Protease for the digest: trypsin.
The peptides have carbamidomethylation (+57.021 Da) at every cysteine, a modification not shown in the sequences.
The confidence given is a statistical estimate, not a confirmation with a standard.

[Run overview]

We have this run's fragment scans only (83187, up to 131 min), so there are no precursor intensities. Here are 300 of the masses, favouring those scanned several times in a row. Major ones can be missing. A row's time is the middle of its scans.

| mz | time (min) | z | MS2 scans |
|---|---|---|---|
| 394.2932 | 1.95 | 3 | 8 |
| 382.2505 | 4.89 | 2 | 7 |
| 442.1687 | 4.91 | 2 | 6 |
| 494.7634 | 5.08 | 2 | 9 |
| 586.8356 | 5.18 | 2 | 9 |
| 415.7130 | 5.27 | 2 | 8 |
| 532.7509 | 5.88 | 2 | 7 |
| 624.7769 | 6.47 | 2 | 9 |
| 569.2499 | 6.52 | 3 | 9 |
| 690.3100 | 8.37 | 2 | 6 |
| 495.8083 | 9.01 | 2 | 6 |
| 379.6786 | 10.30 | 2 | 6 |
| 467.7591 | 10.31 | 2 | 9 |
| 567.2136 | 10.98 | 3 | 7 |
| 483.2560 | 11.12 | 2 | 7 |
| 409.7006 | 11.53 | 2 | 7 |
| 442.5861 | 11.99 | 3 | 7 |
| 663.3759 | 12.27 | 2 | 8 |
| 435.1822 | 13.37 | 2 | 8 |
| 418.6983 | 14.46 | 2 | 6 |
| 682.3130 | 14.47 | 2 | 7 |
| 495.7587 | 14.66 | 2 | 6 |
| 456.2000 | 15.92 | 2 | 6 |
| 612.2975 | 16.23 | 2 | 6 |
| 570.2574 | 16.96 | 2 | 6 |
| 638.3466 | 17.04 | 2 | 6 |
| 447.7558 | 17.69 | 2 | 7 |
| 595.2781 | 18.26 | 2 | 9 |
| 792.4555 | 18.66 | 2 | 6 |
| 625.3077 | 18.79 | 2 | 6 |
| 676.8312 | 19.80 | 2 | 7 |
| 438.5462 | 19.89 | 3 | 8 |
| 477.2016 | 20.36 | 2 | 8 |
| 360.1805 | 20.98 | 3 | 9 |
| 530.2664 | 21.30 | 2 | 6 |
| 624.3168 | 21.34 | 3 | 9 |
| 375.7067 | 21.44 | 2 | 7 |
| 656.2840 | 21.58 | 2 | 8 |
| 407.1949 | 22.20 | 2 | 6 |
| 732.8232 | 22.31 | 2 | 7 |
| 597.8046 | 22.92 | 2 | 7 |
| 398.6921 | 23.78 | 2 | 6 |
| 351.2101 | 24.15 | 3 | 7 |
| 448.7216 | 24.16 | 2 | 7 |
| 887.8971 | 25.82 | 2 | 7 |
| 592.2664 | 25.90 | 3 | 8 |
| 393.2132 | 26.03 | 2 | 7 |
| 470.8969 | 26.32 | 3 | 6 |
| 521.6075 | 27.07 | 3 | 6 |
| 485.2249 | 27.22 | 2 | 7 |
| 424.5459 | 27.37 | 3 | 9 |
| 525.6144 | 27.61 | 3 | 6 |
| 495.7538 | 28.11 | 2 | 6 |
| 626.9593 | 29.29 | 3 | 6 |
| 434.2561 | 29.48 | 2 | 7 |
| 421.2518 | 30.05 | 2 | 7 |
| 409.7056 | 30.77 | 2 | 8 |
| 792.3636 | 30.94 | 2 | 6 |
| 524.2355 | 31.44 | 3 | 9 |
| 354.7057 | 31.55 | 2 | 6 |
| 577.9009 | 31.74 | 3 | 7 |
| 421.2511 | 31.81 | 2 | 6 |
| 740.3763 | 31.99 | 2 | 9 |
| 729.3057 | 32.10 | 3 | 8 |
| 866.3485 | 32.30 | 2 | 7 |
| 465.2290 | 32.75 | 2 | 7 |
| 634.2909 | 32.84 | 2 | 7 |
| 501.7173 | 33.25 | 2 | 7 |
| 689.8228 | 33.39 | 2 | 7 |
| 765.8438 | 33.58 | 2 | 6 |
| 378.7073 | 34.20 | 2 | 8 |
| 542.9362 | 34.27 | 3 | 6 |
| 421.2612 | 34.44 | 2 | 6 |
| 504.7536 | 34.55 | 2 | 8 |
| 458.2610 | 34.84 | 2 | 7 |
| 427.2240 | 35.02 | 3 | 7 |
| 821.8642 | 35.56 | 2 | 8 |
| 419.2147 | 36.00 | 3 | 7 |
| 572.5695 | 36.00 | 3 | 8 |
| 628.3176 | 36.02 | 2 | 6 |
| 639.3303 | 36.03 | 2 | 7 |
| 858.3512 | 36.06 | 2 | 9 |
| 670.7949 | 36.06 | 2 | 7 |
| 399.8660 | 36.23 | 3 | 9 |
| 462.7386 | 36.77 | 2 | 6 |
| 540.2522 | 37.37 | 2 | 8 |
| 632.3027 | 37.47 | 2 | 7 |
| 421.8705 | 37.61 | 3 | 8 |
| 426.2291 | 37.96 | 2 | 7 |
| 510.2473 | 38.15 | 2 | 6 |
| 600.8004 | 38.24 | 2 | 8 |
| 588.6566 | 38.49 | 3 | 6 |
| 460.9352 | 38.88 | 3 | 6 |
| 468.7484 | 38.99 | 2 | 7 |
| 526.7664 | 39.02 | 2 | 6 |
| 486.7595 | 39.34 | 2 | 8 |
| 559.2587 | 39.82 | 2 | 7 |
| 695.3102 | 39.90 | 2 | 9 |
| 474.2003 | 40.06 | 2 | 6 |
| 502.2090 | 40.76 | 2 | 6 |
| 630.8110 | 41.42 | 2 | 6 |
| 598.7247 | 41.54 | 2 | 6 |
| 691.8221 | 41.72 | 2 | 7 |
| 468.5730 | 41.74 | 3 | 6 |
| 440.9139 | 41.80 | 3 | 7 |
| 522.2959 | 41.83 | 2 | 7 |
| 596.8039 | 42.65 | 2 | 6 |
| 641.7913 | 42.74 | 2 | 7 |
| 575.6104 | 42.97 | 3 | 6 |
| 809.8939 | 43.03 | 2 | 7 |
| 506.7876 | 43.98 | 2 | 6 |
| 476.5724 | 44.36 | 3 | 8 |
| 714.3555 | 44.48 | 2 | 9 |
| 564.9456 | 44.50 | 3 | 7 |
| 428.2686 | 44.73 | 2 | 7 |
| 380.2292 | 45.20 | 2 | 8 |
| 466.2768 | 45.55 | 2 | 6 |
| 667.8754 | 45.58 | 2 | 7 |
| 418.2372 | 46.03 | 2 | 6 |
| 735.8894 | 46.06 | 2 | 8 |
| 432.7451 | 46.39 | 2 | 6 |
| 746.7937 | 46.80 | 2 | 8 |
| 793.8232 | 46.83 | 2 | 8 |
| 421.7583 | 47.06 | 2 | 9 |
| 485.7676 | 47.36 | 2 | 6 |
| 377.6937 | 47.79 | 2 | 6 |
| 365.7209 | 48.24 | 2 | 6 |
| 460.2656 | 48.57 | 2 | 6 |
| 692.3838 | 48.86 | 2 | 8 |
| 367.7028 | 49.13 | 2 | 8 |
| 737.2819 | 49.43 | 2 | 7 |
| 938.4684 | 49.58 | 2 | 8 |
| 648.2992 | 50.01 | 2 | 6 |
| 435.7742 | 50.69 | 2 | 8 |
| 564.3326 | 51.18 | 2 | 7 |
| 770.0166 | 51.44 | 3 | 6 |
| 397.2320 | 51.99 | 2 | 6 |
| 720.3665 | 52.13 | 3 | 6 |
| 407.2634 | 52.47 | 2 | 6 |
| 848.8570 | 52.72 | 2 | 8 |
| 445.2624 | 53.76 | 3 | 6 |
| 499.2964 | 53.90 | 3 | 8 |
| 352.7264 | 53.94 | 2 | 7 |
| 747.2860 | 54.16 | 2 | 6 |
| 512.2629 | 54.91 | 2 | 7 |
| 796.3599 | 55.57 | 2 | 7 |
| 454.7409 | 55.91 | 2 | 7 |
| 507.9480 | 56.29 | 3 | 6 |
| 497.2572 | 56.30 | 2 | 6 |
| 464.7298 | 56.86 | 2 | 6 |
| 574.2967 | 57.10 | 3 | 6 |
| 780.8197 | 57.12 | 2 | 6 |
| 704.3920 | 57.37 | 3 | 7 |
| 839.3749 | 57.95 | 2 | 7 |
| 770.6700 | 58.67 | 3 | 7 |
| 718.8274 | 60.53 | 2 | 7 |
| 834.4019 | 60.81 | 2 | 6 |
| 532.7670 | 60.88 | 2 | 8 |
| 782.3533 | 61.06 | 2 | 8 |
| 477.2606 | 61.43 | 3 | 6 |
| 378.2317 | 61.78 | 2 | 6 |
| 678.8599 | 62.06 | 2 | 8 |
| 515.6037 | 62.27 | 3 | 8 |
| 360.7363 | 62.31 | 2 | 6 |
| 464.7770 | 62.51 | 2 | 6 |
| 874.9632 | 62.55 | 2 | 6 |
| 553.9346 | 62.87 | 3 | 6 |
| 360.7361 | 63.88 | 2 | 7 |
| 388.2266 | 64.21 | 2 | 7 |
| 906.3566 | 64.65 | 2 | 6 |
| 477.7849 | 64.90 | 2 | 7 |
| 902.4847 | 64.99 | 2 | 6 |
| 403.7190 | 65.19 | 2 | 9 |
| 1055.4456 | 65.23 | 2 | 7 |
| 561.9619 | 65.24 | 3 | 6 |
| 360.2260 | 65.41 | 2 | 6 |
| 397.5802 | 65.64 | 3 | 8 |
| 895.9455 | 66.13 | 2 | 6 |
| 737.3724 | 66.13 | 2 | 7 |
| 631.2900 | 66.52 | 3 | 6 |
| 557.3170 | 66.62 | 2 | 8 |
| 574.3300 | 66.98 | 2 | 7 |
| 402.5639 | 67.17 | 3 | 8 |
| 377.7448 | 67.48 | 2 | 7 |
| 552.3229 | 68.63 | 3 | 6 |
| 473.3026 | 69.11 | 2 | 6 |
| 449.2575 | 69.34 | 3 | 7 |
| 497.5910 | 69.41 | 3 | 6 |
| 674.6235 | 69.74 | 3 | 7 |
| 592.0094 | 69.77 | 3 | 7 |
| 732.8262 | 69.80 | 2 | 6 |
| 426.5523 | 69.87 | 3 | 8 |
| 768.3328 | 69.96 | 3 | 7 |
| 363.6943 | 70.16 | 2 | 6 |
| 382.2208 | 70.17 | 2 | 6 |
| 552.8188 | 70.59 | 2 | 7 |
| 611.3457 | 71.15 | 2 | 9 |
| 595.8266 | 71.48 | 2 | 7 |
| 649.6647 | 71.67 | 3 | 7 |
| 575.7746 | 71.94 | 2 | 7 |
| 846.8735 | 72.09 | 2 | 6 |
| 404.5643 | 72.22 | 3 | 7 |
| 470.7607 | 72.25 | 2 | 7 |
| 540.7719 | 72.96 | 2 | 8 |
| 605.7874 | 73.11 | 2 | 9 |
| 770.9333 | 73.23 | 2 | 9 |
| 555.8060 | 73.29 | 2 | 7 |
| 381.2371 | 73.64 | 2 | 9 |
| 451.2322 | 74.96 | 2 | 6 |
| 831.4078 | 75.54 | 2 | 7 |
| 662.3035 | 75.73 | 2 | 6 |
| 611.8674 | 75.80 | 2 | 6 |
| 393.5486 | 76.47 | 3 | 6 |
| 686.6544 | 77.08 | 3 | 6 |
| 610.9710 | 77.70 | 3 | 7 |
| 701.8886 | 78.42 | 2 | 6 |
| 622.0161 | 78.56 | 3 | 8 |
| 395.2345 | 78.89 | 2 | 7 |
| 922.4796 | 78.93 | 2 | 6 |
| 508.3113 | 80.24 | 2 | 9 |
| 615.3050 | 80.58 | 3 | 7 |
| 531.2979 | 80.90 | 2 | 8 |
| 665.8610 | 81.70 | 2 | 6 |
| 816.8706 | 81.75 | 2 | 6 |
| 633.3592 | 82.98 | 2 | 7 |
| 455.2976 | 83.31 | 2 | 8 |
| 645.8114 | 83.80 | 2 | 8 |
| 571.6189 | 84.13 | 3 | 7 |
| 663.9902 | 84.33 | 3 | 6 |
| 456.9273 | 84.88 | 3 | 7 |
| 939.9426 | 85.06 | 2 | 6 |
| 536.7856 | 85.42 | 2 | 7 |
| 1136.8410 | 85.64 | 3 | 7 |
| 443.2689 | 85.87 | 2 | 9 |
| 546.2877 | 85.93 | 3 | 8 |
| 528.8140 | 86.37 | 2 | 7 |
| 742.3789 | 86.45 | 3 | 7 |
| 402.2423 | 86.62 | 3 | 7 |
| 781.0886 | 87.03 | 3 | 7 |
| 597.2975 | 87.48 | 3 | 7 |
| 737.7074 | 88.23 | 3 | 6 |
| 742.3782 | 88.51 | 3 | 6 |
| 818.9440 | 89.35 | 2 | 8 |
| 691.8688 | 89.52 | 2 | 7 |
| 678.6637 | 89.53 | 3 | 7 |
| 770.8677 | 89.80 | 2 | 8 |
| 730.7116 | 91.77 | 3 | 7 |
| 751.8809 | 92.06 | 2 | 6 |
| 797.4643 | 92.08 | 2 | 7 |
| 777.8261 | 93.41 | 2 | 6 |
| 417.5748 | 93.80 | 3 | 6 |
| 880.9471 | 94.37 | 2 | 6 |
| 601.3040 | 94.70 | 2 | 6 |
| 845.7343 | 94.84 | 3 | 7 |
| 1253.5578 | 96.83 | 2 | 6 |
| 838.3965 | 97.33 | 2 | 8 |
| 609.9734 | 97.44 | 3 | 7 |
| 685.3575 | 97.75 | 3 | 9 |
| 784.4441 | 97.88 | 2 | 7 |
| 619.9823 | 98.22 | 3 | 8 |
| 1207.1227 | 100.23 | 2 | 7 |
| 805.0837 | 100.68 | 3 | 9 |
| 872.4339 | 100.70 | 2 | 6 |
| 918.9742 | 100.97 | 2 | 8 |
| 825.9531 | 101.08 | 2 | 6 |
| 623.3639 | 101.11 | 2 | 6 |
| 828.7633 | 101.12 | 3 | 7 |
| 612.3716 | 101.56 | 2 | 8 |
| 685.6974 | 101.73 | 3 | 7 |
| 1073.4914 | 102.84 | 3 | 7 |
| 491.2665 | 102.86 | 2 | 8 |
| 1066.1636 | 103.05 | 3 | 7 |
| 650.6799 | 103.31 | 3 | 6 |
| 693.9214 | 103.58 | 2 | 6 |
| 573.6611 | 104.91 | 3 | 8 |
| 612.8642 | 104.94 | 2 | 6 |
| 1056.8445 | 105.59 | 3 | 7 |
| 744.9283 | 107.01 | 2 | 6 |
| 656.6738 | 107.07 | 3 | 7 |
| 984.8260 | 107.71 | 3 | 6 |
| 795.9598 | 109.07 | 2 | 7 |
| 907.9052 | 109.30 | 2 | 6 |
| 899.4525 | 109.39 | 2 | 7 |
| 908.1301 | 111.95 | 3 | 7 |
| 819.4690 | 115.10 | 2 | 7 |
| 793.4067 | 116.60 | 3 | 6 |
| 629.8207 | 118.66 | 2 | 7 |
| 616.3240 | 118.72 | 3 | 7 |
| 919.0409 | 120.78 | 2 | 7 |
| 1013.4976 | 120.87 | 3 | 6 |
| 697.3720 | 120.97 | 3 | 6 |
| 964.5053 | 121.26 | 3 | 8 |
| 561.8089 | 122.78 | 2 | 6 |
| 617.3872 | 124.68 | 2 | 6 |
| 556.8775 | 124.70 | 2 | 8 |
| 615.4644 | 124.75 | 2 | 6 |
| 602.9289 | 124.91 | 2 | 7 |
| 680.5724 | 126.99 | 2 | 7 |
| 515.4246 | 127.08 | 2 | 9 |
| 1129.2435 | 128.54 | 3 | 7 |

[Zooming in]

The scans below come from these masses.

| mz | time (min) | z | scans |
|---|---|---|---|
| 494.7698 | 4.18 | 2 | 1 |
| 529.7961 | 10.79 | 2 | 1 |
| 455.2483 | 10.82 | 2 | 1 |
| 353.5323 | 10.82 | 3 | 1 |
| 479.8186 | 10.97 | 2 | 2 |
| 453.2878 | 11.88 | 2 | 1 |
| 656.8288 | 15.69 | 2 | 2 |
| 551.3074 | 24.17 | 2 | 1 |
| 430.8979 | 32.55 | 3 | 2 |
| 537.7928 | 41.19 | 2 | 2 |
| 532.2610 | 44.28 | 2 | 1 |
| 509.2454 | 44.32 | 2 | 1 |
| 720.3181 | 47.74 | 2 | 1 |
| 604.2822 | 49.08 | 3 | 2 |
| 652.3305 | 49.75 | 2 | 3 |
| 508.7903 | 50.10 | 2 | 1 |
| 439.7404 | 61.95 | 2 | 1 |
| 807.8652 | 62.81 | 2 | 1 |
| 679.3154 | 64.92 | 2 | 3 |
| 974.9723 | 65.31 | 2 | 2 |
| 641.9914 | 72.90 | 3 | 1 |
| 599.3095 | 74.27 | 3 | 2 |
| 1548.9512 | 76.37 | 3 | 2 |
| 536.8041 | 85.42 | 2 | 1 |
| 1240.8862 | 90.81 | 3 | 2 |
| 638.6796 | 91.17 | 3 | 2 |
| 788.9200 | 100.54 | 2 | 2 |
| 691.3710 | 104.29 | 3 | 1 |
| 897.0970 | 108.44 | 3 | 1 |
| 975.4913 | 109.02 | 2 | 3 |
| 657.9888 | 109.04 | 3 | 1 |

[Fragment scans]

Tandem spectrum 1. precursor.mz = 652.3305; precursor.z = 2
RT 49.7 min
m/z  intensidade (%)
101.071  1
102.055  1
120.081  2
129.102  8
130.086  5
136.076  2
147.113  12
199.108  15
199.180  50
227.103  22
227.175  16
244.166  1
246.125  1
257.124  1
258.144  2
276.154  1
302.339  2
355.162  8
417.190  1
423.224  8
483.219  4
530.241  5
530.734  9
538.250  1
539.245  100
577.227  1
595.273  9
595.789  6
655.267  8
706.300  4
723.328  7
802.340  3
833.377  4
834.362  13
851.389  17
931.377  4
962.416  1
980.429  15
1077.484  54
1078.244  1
Fragment ions: 101.071 (Imm-Q) | 102.055 (Imm-E) | 120.081 (Imm-F) | 129.102 (y1-H2O) | 130.086 (y1-NH3) | 147.113 (y1) | 199.108 (int. PE-CO) | 199.180 (a2) | 227.103 (int. PE) | 227.175 (b2) | 257.124 (int. QQ) | 258.144 (y2-H2O) | 276.154 (y2) | 355.162 (int. PEQ) | 417.190 (y7-H2O++) | 423.224 (y3) | 483.219 (int. PEQQ) | 530.241 (y9-H2O++) | 530.734 (y9-NH3++) | 538.250 (y4) | 539.245 (y9++) | 595.273 (y5) | 595.789 (y10++) | 655.267 (int. PEQQGD) | 706.300 (y6-NH3) | 723.328 (y6) | 833.377 (y7-H2O) | 834.362 (y7-NH3) | 851.389 (y7) | 962.416 (y8-H2O) | 980.429 (y8) | 1077.484 (y9)
Putative peptide: ILPEQQGDFEK (confidence 0.99)

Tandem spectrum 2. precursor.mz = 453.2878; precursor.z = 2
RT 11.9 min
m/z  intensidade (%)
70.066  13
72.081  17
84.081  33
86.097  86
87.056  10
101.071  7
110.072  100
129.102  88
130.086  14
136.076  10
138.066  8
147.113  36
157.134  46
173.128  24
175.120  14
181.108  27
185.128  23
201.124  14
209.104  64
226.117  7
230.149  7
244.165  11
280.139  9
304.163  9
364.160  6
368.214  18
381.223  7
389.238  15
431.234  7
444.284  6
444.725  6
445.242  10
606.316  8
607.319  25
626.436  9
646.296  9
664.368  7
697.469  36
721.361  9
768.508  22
Fragment ions: 70.066 (Imm-P) | 84.081 (Imm-K-NH3) | 86.097 (Imm-L/I) | 110.072 (Imm-H) | 129.102 (y1-H2O) | 130.086 (y1-NH3) | 147.113 (y1) | 157.134 (int. AI-CO) | 181.108 (a2) | 185.128 (int. AI) | 209.104 (b2) | 244.165 (y2) | 280.139 (b3) | 444.284 (precursor-H2O++) | 626.436 (y5) | 697.469 (y6) | 768.508 (y7)
Putative peptide: HAAILRPK (confidence 0.50) / HAALIRPK (confidence 0.50)

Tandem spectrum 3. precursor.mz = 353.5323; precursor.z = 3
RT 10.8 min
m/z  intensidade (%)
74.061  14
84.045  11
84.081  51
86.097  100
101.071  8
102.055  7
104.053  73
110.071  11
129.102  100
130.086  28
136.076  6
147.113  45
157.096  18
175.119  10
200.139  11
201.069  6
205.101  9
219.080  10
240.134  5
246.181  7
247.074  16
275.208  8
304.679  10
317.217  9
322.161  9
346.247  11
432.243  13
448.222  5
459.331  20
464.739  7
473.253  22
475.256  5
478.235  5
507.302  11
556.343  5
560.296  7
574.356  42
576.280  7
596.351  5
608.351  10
Fragment ions: 74.061 (y1++) | 84.045 (Imm-E-H2O) | 84.081 (Imm-K-NH3) | 86.097 (Imm-L/I) | 101.071 (Imm-Q) | 102.055 (Imm-E) | 129.102 (y1-H2O) | 130.086 (y1-NH3) | 147.113 (y1) | 246.181 (y2) | 317.217 (y3) | 432.243 (y4) | 464.739 (y9-NH3++) | 473.253 (y9++) | 560.296 (y6)
Putative peptide: IKEQGADAVK (confidence 0.99)

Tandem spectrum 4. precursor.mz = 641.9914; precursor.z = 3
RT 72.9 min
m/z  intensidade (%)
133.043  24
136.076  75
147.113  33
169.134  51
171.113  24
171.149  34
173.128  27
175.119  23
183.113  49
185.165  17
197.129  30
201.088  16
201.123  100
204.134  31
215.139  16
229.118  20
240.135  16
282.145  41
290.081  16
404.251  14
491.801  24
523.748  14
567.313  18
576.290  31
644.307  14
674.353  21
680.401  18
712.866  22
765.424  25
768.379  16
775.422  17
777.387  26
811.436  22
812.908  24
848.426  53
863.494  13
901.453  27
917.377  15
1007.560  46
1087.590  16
Fragment ions: 133.043 (Imm-C(cam)) | 136.076 (Imm-Y) | 147.113 (y1) | 169.134 (int. PV-CO) | 171.113 (int. VA) | 197.129 (int. PV) | 201.088 (int. AE) | 201.123 (a2) | 204.134 (y2) | 229.118 (b2) | 282.145 (b3-H2O) | 290.081 (int. EC) | 404.251 (y4) | 567.313 (y5) | 680.401 (y6) | 712.866 (y12++) | 768.379 (y13-H2O++) | 777.387 (y13++) | 811.436 (y7) | 812.908 (y14++) | 848.426 (y15++) | 1007.560 (y9)
Putative peptide: EVAAECEKPVMLYSIGK (confidence 0.99)

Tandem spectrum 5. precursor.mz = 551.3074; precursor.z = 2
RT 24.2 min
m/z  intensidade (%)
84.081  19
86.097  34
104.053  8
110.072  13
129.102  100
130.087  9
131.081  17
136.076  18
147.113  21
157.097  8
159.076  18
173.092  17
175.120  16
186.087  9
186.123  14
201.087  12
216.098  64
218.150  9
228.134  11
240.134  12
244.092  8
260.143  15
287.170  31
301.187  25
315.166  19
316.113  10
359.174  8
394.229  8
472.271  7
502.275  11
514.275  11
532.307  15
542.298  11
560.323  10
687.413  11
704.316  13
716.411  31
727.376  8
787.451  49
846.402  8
Fragment ions: 84.081 (Imm-K-NH3) | 104.053 (Imm-M) | 129.102 (y1-H2O) | 130.087 (y1-NH3) | 131.081 (a2) | 147.113 (y1) | 157.097 (int. GV) | 159.076 (b2) | 186.123 (y2-H2O) | 216.098 (b3) | 228.134 (int. AGV) | 260.143 (int. MK) | 287.170 (a4) | 301.187 (y3) | 315.166 (b4) | 359.174 (int. AGVM) | 394.229 (y8++) | 472.271 (y10++) | 542.298 (b7) | 560.323 (y5) | 716.411 (y7) | 787.451 (y8)
Putative peptide: SAGVAGVMKPGK (confidence 0.99)

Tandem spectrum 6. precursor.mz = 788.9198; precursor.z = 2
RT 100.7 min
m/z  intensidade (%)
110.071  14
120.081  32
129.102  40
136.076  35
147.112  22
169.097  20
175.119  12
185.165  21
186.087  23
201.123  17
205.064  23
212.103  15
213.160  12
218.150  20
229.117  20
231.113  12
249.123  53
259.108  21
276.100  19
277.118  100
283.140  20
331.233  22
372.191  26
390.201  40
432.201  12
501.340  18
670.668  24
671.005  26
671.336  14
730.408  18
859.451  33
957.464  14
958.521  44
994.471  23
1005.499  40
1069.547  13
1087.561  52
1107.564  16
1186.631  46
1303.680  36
Fragment ions: 120.081 (Imm-F) | 129.102 (y1-H2O) | 147.112 (y1) | 185.165 (int. IV-CO) | 201.123 (y2-NH3) | 213.160 (int. IV) | 218.150 (y2) | 229.117 (int. VE) | 249.123 (a2) | 259.108 (b2-H2O) | 277.118 (b2) | 331.233 (y3) | 372.191 (b3-H2O) | 390.201 (b3) | 501.340 (y5) | 730.408 (y7) | 859.451 (y8) | 958.521 (y9) | 1069.547 (y10-H2O) | 1087.561 (y10) | 1186.631 (y11)
Putative peptide: EFIVEVENDGIIAK isolated at M+1 (confidence 0.99)

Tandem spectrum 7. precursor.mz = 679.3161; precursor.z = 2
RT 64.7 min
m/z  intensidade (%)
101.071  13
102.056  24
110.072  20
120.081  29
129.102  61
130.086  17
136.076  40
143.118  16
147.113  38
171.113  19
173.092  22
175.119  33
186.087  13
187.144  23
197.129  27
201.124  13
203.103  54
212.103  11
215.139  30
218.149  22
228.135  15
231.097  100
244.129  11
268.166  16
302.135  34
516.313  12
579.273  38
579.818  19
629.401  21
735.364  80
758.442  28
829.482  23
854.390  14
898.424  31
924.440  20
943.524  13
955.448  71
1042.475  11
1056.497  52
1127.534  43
Fragment ions: 120.081 (Imm-F) | 175.119 (y1) | 244.129 (b3) | 854.390 (y8) | 1042.475 (y10)
Putative peptide: SGVAGMSGVSSDFR isolated at M+1 (confidence 0.50) / something unlisted (confidence 0.50)

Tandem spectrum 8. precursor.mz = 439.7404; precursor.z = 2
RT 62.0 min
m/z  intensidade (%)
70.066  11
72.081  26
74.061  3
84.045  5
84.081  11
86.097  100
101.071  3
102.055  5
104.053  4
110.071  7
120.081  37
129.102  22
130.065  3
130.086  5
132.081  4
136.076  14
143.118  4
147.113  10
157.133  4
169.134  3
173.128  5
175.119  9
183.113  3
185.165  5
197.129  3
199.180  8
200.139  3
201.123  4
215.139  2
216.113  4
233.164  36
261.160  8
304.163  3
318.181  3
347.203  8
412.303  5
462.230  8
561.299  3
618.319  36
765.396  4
Fragment ions: 72.081 (Imm-V) | 74.061 (Imm-T) | 86.097 (Imm-L/I) | 120.081 (Imm-F) | 175.119 (y1) | 233.164 (a2) | 261.160 (b2) | 304.163 (int. FGV) | 318.181 (b3) | 347.203 (y3) | 462.230 (y4) | 561.299 (y5) | 618.319 (y6)
Putative peptide: LFGVDATR (confidence 0.99)

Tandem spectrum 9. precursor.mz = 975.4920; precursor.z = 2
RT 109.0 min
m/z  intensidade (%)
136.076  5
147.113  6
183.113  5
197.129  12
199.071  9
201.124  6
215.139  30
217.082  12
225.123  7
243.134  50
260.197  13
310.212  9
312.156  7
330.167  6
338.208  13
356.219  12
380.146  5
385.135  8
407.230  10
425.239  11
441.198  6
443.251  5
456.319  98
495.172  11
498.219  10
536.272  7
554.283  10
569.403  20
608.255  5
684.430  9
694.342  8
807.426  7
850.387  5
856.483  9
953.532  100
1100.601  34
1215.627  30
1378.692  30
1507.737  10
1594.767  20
Fragment ions: 136.076 (Imm-Y) | 147.113 (y1) | 183.113 (int. LS-H2O) | 197.129 (int. PV) | 199.071 (int. SE-H2O) | 201.124 (int. LS) | 215.139 (a2) | 217.082 (int. SE) | 225.123 (b2-H2O) | 243.134 (b2) | 260.197 (y2) | 310.212 (int. IPV) | 312.156 (int. LSE-H2O) | 330.167 (int. LSE) | 338.208 (b3-H2O) | 356.219 (b3) | 380.146 (int. SEY) | 385.135 (int. PGDD) | 425.239 (b4-H2O) | 441.198 (int. DDIP) | 443.251 (b4) | 456.319 (y4) | 495.172 (int. SEYD) | 498.219 (int. PGDDI) | 554.283 (b5-H2O) | 569.403 (y5) | 684.430 (y6) | 850.387 (b7) | 856.483 (y8) | 953.532 (y9) | 1100.601 (y10) | 1215.627 (y11) | 1378.692 (y12) | 1507.737 (y13) | 1594.767 (y14)
Putative peptide: ELLSEYDFPGDDIPVIK (confidence 0.99)

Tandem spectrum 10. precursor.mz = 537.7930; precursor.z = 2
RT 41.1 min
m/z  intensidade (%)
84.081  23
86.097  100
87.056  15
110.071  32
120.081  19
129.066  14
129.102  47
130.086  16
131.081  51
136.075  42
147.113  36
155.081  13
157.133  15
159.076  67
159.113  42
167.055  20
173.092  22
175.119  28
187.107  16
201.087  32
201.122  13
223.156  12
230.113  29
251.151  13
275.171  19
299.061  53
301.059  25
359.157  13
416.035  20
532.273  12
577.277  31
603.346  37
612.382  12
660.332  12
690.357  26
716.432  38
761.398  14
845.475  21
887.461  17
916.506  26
Fragment ions: 84.081 (Imm-K-NH3) | 86.097 (Imm-L/I) | 129.066 (int. GA) | 129.102 (y1-H2O) | 130.086 (y1-NH3) | 131.081 (a2) | 147.113 (y1) | 159.076 (b2) | 173.092 (int. AE-CO) | 201.087 (int. AE) | 201.122 (y2-NH3) | 230.113 (b3) | 275.171 (y3) | 359.157 (b4) | 603.346 (y6) | 716.432 (y7) | 845.475 (y8) | 916.506 (y9)
Putative peptide: SAAELSQIGAK (confidence 0.99)

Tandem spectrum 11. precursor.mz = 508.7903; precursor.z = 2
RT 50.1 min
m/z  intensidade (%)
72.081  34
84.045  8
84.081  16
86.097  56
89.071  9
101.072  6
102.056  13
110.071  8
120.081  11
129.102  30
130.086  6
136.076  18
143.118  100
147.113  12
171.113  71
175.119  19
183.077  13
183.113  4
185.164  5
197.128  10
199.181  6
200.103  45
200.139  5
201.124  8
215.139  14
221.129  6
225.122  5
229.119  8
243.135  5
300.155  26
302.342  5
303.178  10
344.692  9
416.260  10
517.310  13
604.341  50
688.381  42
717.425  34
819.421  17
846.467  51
Fragment ions: 72.081 (Imm-V) | 84.045 (Imm-E-H2O) | 86.097 (Imm-L/I) | 101.072 (Imm-Q) | 102.056 (Imm-E) | 143.118 (a2) | 171.113 (b2) | 175.119 (y1) | 183.113 (int. LS-H2O) | 197.128 (int. TL-H2O) | 201.124 (int. LS) | 215.139 (int. TL) | 225.122 (int. EL-H2O) | 229.119 (int. VE) | 243.135 (int. EL) | 300.155 (b3) | 303.178 (y2) | 416.260 (y3) | 517.310 (y4) | 604.341 (y5) | 717.425 (y6) | 846.467 (y7)
Putative peptide: AVELSTLQR (confidence 0.99)

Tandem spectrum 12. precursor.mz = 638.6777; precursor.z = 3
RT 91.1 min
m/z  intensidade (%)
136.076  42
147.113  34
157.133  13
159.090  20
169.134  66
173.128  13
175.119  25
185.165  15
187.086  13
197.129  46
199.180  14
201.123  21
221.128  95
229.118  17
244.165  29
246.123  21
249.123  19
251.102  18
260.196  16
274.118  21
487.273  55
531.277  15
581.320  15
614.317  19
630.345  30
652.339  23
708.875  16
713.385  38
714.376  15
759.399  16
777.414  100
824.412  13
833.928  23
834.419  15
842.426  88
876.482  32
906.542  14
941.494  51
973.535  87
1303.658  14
Fragment ions: 147.113 (y1) | 169.134 (int. VP-CO) | 197.129 (int. VP) | 201.123 (int. ID-CO) | 229.118 (int. ID) | 244.165 (y2) | 487.273 (y9++) | 531.277 (y5) | 614.317 (b6) | 630.345 (y6) | 713.385 (b7) | 759.399 (y7-H2O) | 777.414 (y7) | 824.412 (b8-H2O) | 842.426 (b8) | 876.482 (y8) | 941.494 (b9) | 973.535 (y9)
Putative peptide: AGEKIDVEVPVFVEGTPK (confidence 0.99)

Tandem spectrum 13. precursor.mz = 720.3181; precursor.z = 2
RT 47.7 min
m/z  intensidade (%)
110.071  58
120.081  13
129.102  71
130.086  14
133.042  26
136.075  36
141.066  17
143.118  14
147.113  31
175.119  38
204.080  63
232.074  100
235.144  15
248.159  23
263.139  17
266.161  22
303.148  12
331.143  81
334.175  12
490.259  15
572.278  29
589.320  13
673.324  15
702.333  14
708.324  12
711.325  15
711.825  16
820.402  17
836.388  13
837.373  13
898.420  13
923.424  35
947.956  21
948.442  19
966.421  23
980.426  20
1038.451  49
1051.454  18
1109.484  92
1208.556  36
Fragment ions: 133.042 (a1) | 175.119 (y1) | 204.080 (a2) | 232.074 (b2) | 303.148 (a3) | 331.143 (b3) | 490.259 (y4) | 836.388 (y7) | 923.424 (y8) | 1038.451 (y9) | 1109.484 (y10) | 1208.556 (y11)
Putative peptide: CAVADSCSVSLDR (confidence 0.99)

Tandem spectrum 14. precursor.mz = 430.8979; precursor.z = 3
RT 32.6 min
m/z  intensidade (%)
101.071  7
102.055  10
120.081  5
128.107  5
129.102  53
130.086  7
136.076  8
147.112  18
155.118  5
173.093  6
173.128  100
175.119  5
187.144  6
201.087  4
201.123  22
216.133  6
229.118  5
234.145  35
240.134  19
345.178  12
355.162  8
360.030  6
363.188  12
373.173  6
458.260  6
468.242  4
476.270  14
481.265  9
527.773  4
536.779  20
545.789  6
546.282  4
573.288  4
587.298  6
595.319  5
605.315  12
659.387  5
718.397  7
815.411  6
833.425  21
Fragment ions: 102.055 (Imm-E) | 129.102 (y1-H2O) | 130.086 (y1-NH3) | 147.112 (y1) | 173.093 (y3-H2O++) | 173.128 (a2) | 201.123 (b2) | 216.133 (y2-H2O) | 229.118 (int. VE) | 234.145 (y2) | 345.178 (y3-H2O) | 355.162 (int. EKD-H2O) | 363.188 (y3) | 373.173 (int. EKD) | 458.260 (b4) | 476.270 (y4) | 481.265 (y8++) | 536.779 (y9-H2O++) | 545.789 (y9++) | 573.288 (b5) | 587.298 (y5-H2O) | 595.319 (y10++) | 605.315 (y5) | 718.397 (y6) | 815.411 (b7) | 833.425 (y7)
Putative peptide: TVEKDIEIESK (confidence 0.99)

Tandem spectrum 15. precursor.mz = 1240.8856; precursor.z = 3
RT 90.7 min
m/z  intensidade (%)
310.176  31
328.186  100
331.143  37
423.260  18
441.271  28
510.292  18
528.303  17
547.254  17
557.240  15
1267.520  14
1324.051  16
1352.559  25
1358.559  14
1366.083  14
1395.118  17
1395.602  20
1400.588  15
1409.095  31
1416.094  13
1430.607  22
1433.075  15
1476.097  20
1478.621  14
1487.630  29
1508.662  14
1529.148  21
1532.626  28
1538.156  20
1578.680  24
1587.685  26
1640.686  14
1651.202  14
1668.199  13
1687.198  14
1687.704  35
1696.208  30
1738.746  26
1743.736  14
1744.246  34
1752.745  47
Fragment ions: 310.176 (b3-H2O) | 328.186 (b3) | 331.143 (int. CGL) | 423.260 (b4-H2O) | 441.271 (b4) | 510.292 (b5-H2O) | 528.303 (b5) | 547.254 (y5) | 1366.083 (b24++) | 1478.621 (b26-H2O++) | 1487.630 (b26++) | 1508.662 (y27-NH3++) | 1529.148 (b27-H2O++) | 1538.156 (b27++) | 1578.680 (b28-H2O++) | 1587.685 (b28++) | 1640.686 (y29++) | 1687.198 (b30-H2O++) | 1687.704 (b30-NH3++) | 1696.208 (b30++) | 1743.736 (b31-H2O++) | 1744.246 (b31-NH3++) | 1752.745 (b31++)
Putative peptide: EVVLSCPNGGSLTHTYTHIESCQCQDTVCGLPT (confidence 0.90)

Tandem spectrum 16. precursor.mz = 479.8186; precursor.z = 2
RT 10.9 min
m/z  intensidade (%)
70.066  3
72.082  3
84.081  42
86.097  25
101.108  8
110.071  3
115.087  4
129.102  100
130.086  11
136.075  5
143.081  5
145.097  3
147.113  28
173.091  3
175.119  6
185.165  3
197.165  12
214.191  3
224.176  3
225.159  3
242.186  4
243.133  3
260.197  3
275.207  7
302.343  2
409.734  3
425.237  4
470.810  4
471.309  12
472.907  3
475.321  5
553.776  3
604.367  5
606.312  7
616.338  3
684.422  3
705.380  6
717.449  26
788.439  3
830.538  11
Fragment ions: 72.082 (Imm-V) | 84.081 (Imm-K-NH3) | 86.097 (Imm-L/I) | 101.108 (a1) | 129.102 (y1-H2O) | 130.086 (y1-NH3) | 147.113 (y1) | 214.191 (a2) | 224.176 (b2-H2O) | 225.159 (b2-NH3) | 242.186 (b2) | 243.133 (int. IE) | 275.207 (y2) | 470.810 (precursor-H2O++) | 471.309 (precursor-NH3++) | 475.321 (y4) | 604.367 (y5) | 684.422 (b6) | 717.449 (y6) | 830.538 (y7)
Putative peptide: KIIETVKK (confidence 0.99)

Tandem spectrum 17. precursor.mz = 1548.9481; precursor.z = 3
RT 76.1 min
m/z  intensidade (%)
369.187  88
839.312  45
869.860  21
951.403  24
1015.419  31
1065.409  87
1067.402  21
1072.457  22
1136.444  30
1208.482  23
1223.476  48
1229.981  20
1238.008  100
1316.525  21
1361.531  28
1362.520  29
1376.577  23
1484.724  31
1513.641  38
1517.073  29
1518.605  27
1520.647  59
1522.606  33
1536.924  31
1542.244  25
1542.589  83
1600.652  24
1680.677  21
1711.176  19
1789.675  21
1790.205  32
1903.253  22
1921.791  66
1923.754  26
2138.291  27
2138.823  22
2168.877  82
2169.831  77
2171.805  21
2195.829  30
Fragment ions: 369.187 (b3) | 839.312 (y7) | 1015.419 (b16++) | 1065.409 (y9) | 1136.444 (y10) | 1208.482 (b9) | 1223.476 (y11) | 1238.008 (b20++) | 1361.531 (b22++) | 1376.577 (b11) | 1513.641 (b12) | 1520.647 (y14) | 1542.589 (precursor-NH3+++) | 1600.652 (b13) | 1680.677 (y15) | 1789.675 (y32-NH3++) | 1921.791 (y18)
Putative peptide: RPDFCPFQCPAHSHYELCGDSCPGSCPSLSAPEGCESACR isolated at M+2 (confidence 0.90)

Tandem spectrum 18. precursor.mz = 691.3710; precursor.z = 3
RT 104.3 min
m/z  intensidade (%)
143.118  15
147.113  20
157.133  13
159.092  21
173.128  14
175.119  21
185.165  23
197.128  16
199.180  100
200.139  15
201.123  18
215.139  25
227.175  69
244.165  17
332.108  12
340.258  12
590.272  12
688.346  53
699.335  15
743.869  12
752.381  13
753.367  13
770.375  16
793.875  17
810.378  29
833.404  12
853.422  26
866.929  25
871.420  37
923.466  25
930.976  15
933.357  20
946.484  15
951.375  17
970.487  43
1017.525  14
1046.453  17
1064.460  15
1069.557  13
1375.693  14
Fragment ions: 147.113 (y1) | 199.180 (a2) | 227.175 (b2) | 340.258 (b3) | 590.272 (y5) | 688.346 (y12++) | 743.869 (y13-H2O++) | 810.378 (y14++) | 833.404 (y7) | 866.929 (y15++) | 923.466 (y16++) | 946.484 (y8) | 1017.525 (y9) | 1375.693 (y12)
Putative peptide: LLLLDEPFNALDKEGQEK (confidence 0.99)

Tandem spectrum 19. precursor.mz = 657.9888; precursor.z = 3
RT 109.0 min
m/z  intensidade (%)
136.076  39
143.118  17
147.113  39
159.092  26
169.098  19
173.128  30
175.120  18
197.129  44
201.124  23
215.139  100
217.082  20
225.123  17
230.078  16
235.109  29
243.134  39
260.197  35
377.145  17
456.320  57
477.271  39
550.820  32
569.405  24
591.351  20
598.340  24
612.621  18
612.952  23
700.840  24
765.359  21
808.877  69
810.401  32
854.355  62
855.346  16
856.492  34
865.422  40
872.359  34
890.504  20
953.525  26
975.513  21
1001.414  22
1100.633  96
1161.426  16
Against scan 9, the neutral mass is about 21.98 Da heavier. Recurring here: that scan's b2, y1, y2, y4, y5 and y9. Shifted by that mass: scan 9's b7 to 872.359.
Fragment ions: 136.076 (Imm-Y) | 147.113 (y1) | 173.128 (int. LS-CO) | 197.129 (int. PV) | 201.124 (int. LS) | 215.139 (a2) | 217.082 (int. SE) | 225.123 (b2-H2O) | 243.134 (b2) | 260.197 (y2) | 456.320 (y4) | 477.271 (y9++) | 569.405 (y5) | 700.840 (y12++) | 765.359 (y13++) | 808.877 (y14++) | 854.355 (b7-H2O) | 865.422 (y15++) | 872.359 (b7) | 953.525 (y9) | 1001.414 (b8-H2O)
Putative peptide: ELLSEYDFPGDDIPVIK with a sodium ion in place of a proton (+21.982 Da) (unlocalised) (confidence 0.90)

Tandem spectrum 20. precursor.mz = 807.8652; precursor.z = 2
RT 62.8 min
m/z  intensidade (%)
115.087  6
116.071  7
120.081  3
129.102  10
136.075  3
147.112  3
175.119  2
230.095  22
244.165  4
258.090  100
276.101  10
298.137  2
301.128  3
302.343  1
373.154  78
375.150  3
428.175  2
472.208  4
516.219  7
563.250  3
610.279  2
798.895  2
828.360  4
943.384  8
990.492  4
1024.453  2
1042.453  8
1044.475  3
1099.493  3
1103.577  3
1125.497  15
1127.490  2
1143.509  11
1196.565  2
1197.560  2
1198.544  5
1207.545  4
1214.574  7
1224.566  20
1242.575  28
Fragment ions: 116.071 (y1) | 136.075 (Imm-Y) | 258.090 (y2-H2O) | 276.101 (y2) | 301.128 (b2) | 373.154 (y3) | 428.175 (int. PSQD) | 516.219 (b4) | 563.250 (b10-H2O++) | 828.360 (b7) | 943.384 (b8) | 1024.453 (b9-H2O) | 1042.453 (b9) | 1099.493 (y10) | 1125.497 (b10-H2O) | 1143.509 (b10) | 1214.574 (a11) | 1224.566 (b11-H2O) | 1242.575 (b11)
Putative peptide: HYTNPSQDVTVPCP (confidence 0.99)

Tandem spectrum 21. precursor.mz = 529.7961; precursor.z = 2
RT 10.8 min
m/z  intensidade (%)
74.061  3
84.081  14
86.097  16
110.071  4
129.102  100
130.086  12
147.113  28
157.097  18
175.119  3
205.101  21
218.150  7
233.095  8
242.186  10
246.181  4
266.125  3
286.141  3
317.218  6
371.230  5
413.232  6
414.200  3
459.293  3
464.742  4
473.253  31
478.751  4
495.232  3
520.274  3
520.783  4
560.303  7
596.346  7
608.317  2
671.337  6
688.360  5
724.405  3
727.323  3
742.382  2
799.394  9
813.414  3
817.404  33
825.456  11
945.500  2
Same neutral mass as scan 3, at another charge and at about the same time. Shared peaks include that scan's y1, y2, y3, y6 and y9++.
Fragment ions: 84.081 (Imm-K-NH3) | 86.097 (Imm-L/I) | 129.102 (y1-H2O) | 130.086 (y1-NH3) | 147.113 (y1) | 242.186 (b2) | 246.181 (y2) | 286.141 (int. DAV) | 317.218 (y3) | 371.230 (b3) | 464.742 (y9-NH3++) | 473.253 (y9++) | 560.303 (y6) | 671.337 (y7-NH3) | 688.360 (y7) | 799.394 (y8-H2O) | 813.414 (b8) | 817.404 (y8) | 945.500 (y9)
Putative peptide: IKEQGADAVK (confidence 0.99)

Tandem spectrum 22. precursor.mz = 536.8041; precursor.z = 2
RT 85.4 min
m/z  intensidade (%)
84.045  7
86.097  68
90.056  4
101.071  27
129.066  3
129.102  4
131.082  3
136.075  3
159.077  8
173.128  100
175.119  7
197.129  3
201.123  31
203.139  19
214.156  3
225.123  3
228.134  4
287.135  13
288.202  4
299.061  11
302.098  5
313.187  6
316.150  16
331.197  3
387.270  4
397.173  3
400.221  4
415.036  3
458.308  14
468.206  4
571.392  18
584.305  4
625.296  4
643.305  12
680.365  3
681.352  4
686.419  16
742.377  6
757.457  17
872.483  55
Fragment ions: 86.097 (Imm-L/I) | 173.128 (a2) | 175.119 (y1) | 201.123 (b2) | 288.202 (y2) | 302.098 (int. DAD) | 316.150 (b3) | 387.270 (y3) | 458.308 (y4) | 571.392 (y5) | 686.419 (y6) | 757.457 (y7) | 872.483 (y8)
Putative peptide: SLDADIAVLR (confidence 0.99)

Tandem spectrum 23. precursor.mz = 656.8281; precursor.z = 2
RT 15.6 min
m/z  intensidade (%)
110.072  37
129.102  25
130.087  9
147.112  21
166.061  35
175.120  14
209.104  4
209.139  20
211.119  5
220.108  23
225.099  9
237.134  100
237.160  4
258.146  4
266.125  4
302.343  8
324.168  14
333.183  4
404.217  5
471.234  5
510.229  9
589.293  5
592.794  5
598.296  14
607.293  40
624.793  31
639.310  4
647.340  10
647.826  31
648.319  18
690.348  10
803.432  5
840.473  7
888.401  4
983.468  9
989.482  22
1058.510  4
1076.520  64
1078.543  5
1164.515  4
Fragment ions: 110.072 (Imm-H) | 129.102 (y1-H2O) | 130.087 (y1-NH3) | 147.112 (y1) | 209.139 (a2) | 225.099 (int. HS) | 237.134 (b2) | 258.146 (y2-H2O) | 324.168 (b3) | 333.183 (y3) | 404.217 (y4) | 510.229 (b5) | 589.293 (y6) | 598.296 (y12-H2O++) | 607.293 (y12++) | 647.826 (precursor-H2O++) | 648.319 (precursor-NH3++) | 690.348 (y7) | 803.432 (y8) | 989.482 (y10) | 1058.510 (y11-H2O) | 1076.520 (y11)
Putative peptide: VHSGEITNAAGEK (confidence 0.99)

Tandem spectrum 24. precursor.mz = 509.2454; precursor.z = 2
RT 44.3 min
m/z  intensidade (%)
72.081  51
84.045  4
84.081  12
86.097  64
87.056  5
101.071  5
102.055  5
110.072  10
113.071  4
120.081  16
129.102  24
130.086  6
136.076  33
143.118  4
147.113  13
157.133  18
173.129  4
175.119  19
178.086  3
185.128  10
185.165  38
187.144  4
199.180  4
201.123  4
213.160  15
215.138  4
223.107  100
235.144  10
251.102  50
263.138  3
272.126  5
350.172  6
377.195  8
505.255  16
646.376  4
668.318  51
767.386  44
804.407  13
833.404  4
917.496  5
Fragment ions: 72.081 (Imm-V) | 84.045 (Imm-Q-NH3) | 101.071 (Imm-Q) | 136.076 (Imm-Y) | 175.119 (y1) | 223.107 (a2) | 235.144 (int. YV-CO) | 251.102 (b2) | 263.138 (int. YV) | 350.172 (b3) | 377.195 (y3) | 505.255 (y4) | 668.318 (y5) | 767.386 (y6)
Putative peptide: SYVYQAMR (confidence 0.99)

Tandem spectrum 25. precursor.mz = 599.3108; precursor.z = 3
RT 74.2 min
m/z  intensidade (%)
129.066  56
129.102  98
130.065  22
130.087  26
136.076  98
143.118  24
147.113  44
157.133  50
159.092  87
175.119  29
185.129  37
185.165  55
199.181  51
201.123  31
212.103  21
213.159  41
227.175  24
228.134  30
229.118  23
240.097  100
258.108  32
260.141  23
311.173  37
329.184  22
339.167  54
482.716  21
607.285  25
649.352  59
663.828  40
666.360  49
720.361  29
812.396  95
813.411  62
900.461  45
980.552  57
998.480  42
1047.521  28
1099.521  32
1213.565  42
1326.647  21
Fragment ions: 129.102 (y1-H2O) | 130.087 (y1-NH3) | 136.076 (Imm-Y) | 147.113 (y1) | 159.092 (Imm-W) | 185.165 (int. VI-CO) | 199.181 (int. II-CO) | 213.159 (int. VI) | 227.175 (int. II) | 228.134 (int. QV) | 240.097 (b2-H2O) | 258.108 (b2) | 260.141 (int. MK) | 329.184 (a3) | 339.167 (b3-H2O) | 607.285 (y10++) | 663.828 (y11++) | 812.396 (y7) | 998.480 (y8) | 1099.521 (y9) | 1213.565 (y10) | 1326.647 (y11)
Putative peptide: EQVIINTWYGGEMKK (confidence 0.90)

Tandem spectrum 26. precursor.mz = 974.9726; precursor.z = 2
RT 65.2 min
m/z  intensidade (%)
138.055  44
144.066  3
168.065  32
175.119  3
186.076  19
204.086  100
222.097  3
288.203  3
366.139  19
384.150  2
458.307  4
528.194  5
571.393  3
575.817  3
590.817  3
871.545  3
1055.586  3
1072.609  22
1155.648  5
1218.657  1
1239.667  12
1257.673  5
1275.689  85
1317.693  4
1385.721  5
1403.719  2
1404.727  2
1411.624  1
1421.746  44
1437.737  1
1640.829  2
Fragment ions: 138.055 (oxonium HexNAc fragment) | 144.066 (oxonium HexNAc fragment) | 168.065 (oxonium HexNAc-2H2O) | 175.119 (y1) | 186.076 (oxonium HexNAc-H2O) | 204.086 (oxonium HexNAc) | 288.203 (y2) | 366.139 (oxonium HexHexNAc) | 458.307 (y4) | 528.194 (oxonium Hex2HexNAc) | 571.393 (y5) | 871.545 (y8) | 1072.609 (Y0) | 1275.689 (Y1) | 1421.746 (Y1+Fuc) | 1640.829 (Y3)
Putative peptide: N(+876.32)SSNVLGIIR (confidence 0.90)

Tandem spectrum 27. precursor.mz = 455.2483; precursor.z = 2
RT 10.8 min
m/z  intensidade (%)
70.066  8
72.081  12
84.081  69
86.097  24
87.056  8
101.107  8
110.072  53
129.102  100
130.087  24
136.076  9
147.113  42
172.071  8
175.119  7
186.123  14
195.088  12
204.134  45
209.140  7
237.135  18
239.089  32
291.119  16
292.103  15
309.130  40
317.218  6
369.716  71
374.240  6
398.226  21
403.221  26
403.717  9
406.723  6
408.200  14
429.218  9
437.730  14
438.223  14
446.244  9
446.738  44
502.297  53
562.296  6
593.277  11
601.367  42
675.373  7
Fragment ions: 72.081 (Imm-V) | 84.081 (Imm-K-NH3) | 86.097 (Imm-L/I) | 87.056 (a1) | 101.107 (Imm-K) | 110.072 (Imm-H) | 129.102 (y1-H2O) | 130.087 (y1-NH3) | 147.113 (y1) | 172.071 (b2) | 186.123 (y2-H2O) | 195.088 (int. GH) | 204.134 (y2) | 209.140 (int. HV-CO) | 237.135 (int. HV) | 291.119 (b3-H2O) | 292.103 (b3-NH3) | 309.130 (b3) | 317.218 (y3) | 369.716 (y8++) | 374.240 (y4) | 398.226 (y9++) | 408.200 (b4) | 446.244 (precursor-H2O++) | 446.738 (precursor-NH3++) | 502.297 (y6) | 593.277 (b7) | 601.367 (y7)
Putative peptide: NGHVGAGLGK (confidence 0.99)

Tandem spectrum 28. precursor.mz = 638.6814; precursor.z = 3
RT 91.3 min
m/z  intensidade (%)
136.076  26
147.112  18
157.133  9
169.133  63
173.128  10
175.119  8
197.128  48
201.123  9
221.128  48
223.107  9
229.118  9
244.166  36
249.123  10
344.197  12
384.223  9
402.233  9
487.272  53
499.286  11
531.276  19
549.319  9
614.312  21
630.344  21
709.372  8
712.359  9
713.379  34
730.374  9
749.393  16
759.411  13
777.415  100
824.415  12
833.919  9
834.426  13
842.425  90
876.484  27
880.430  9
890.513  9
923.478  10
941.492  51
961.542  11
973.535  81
Same precursor as scan 12 and at about the same time. Shared peaks include that scan's y1, y2, y5, y6, y7, y8, y9 and y9++.
Fragment ions: 147.112 (y1) | 169.133 (int. VP-CO) | 197.128 (int. VP) | 201.123 (int. ID-CO) | 229.118 (int. ID) | 244.166 (y2) | 344.197 (int. PVF) | 384.223 (y4-H2O) | 402.233 (y4) | 487.272 (y9++) | 499.286 (b5) | 531.276 (y5) | 614.312 (b6) | 630.344 (y6) | 713.379 (b7) | 759.411 (y7-H2O) | 777.415 (y7) | 824.415 (b8-H2O) | 842.425 (b8) | 876.484 (y8) | 923.478 (b9-H2O) | 941.492 (b9) | 973.535 (y9)
Putative peptide: AGEKIDVEVPVFVEGTPK (confidence 0.99)

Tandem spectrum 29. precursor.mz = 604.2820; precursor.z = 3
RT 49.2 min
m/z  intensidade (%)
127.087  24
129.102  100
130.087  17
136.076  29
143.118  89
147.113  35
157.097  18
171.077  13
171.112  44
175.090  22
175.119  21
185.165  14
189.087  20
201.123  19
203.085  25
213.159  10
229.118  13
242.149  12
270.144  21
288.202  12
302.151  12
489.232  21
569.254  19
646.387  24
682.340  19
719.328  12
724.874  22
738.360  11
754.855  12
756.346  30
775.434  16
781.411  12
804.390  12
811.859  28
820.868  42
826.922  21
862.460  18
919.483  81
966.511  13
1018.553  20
Fragment ions: 136.076 (Imm-Y) | 175.090 (a2) | 175.119 (y1) | 203.085 (b2) | 302.151 (b3) | 719.328 (y12++) | 738.360 (y6) | 754.855 (y13++) | 804.390 (y14++)
Putative peptide: AMVAAAYEHQGPVYM(+15.99)R isolated at M+1 (confidence 0.60) / something unlisted (confidence 0.40)

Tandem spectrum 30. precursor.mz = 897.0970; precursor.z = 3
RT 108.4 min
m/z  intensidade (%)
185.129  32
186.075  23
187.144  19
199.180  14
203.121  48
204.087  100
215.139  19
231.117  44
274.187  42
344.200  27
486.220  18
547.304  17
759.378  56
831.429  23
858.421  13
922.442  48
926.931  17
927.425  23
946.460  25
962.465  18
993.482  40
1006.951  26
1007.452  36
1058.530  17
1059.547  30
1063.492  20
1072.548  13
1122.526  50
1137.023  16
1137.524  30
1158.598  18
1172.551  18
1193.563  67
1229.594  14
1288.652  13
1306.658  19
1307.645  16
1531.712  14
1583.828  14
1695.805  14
Fragment ions: 185.129 (int. LA) | 203.121 (a2) | 231.117 (b2) | 274.187 (y2) | 344.200 (b3) | 831.429 (y7) | 922.442 (b8) | 926.931 (y16++) | 927.425 (y16++ isotope) | 946.460 (y8) | 993.482 (b9) | 1006.951 (y17++) | 1007.452 (y17++ isotope) | 1059.547 (y9) | 1063.492 (y18++) | 1137.023 (y19++) | 1137.524 (y19++ isotope) | 1158.598 (y10) | 1172.551 (y20++) | 1531.712 (y13)
Putative peptide: MVLAFLCSAYDEEVLDAEKNDVR isolated at M+2 (confidence 0.99)

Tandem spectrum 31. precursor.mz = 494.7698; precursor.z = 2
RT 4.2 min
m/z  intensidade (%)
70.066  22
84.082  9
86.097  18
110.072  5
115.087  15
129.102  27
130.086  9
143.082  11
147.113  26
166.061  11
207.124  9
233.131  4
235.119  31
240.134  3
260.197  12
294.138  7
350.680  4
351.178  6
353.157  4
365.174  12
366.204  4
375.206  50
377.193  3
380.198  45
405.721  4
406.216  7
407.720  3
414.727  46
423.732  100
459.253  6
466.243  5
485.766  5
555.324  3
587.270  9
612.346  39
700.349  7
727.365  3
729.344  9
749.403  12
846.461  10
Fragment ions: 70.066 (Imm-P) | 84.082 (Imm-K-NH3) | 86.097 (Imm-L/I) | 110.072 (Imm-H) | 115.087 (a2) | 129.102 (y1-H2O) | 130.086 (y1-NH3) | 143.082 (b2) | 147.113 (y1) | 207.124 (int. PH-CO) | 235.119 (int. PH) | 240.134 (b3) | 260.197 (y2) | 353.157 (int. HGTG) | 365.174 (b8++) | 366.204 (y7-H2O++) | 375.206 (y7++) | 377.193 (b4) | 414.727 (y8-H2O++) | 423.732 (y8++) | 459.253 (y9++) | 485.766 (precursor-H2O++) | 555.324 (y5) | 587.270 (int. PHGTGH) | 612.346 (y6) | 729.344 (b8) | 749.403 (y7) | 846.461 (y8)
Putative peptide: AAPHGTGHIK (confidence 0.99)

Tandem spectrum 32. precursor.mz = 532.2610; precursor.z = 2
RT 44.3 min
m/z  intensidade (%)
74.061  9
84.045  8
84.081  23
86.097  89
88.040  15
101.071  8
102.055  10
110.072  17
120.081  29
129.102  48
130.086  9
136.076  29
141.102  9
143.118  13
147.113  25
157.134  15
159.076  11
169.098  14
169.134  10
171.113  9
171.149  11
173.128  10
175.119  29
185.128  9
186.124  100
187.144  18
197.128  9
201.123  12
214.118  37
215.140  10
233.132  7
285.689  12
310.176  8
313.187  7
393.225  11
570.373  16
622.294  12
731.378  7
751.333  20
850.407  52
Fragment ions: 84.045 (Imm-E-H2O) | 88.040 (Imm-D) | 102.055 (Imm-E) | 120.081 (Imm-F) | 175.119 (y1) | 186.124 (a2) | 214.118 (b2) | 313.187 (b3) | 393.225 (y3) | 622.294 (y5) | 751.333 (y6) | 850.407 (y7)
Putative peptide: NVVENDFAR (confidence 0.99)

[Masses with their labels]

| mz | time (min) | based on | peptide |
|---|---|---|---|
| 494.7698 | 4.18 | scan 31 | AAPHGTGHIK |
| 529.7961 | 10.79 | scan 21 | IKEQGADAVK |
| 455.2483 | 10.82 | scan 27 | NGHVGAGLGK |
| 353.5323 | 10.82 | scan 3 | IKEQGADAVK |
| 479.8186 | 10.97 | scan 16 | KIIETVKK |
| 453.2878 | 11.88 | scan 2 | HAAILRPK (I or L uncertain) |
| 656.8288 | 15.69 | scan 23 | VHSGEITNAAGEK |
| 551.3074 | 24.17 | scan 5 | SAGVAGVMKPGK |
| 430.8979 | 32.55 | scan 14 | TVEKDIEIESK |
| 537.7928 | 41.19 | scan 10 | SAAELSQIGAK |
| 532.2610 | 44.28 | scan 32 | NVVENDFAR |
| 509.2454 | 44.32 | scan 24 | SYVYQAMR |
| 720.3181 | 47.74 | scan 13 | CAVADSCSVSLDR |
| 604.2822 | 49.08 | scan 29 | AMVAAAYEHQGPVYM(+15.99)R isolated at M+1 (uncertain) |
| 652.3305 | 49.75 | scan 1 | ILPEQQGDFEK |
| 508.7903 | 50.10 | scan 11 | AVELSTLQR |
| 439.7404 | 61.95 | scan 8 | LFGVDATR |
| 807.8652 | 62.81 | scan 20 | HYTNPSQDVTVPCP |
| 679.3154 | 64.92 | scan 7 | SGVAGMSGVSSDFR isolated at M+1 (uncertain) |
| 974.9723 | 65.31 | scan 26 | N(+876.32)SSNVLGIIR |
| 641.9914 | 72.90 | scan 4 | EVAAECEKPVMLYSIGK |
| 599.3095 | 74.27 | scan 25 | EQVIINTWYGGEMKK |
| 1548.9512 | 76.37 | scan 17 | RPDFCPFQCPAHSHYELCGDSCPGSCPSLSAPEGCESACR isolated at M+2 |
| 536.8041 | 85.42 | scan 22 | SLDADIAVLR |
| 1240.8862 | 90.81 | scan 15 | EVVLSCPNGGSLTHTYTHIESCQCQDTVCGLPT |
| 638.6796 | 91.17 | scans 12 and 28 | AGEKIDVEVPVFVEGTPK |
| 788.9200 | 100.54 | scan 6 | EFIVEVENDGIIAK isolated at M+1 |
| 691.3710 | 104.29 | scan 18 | LLLLDEPFNALDKEGQEK |
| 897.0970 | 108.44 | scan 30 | MVLAFLCSAYDEEVLDAEKNDVR isolated at M+2 |
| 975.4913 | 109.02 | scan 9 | ELLSEYDFPGDDIPVIK |
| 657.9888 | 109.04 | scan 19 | ELLSEYDFPGDDIPVIK with a sodium ion in place of a proton (+21.982 Da) (unlocalised) |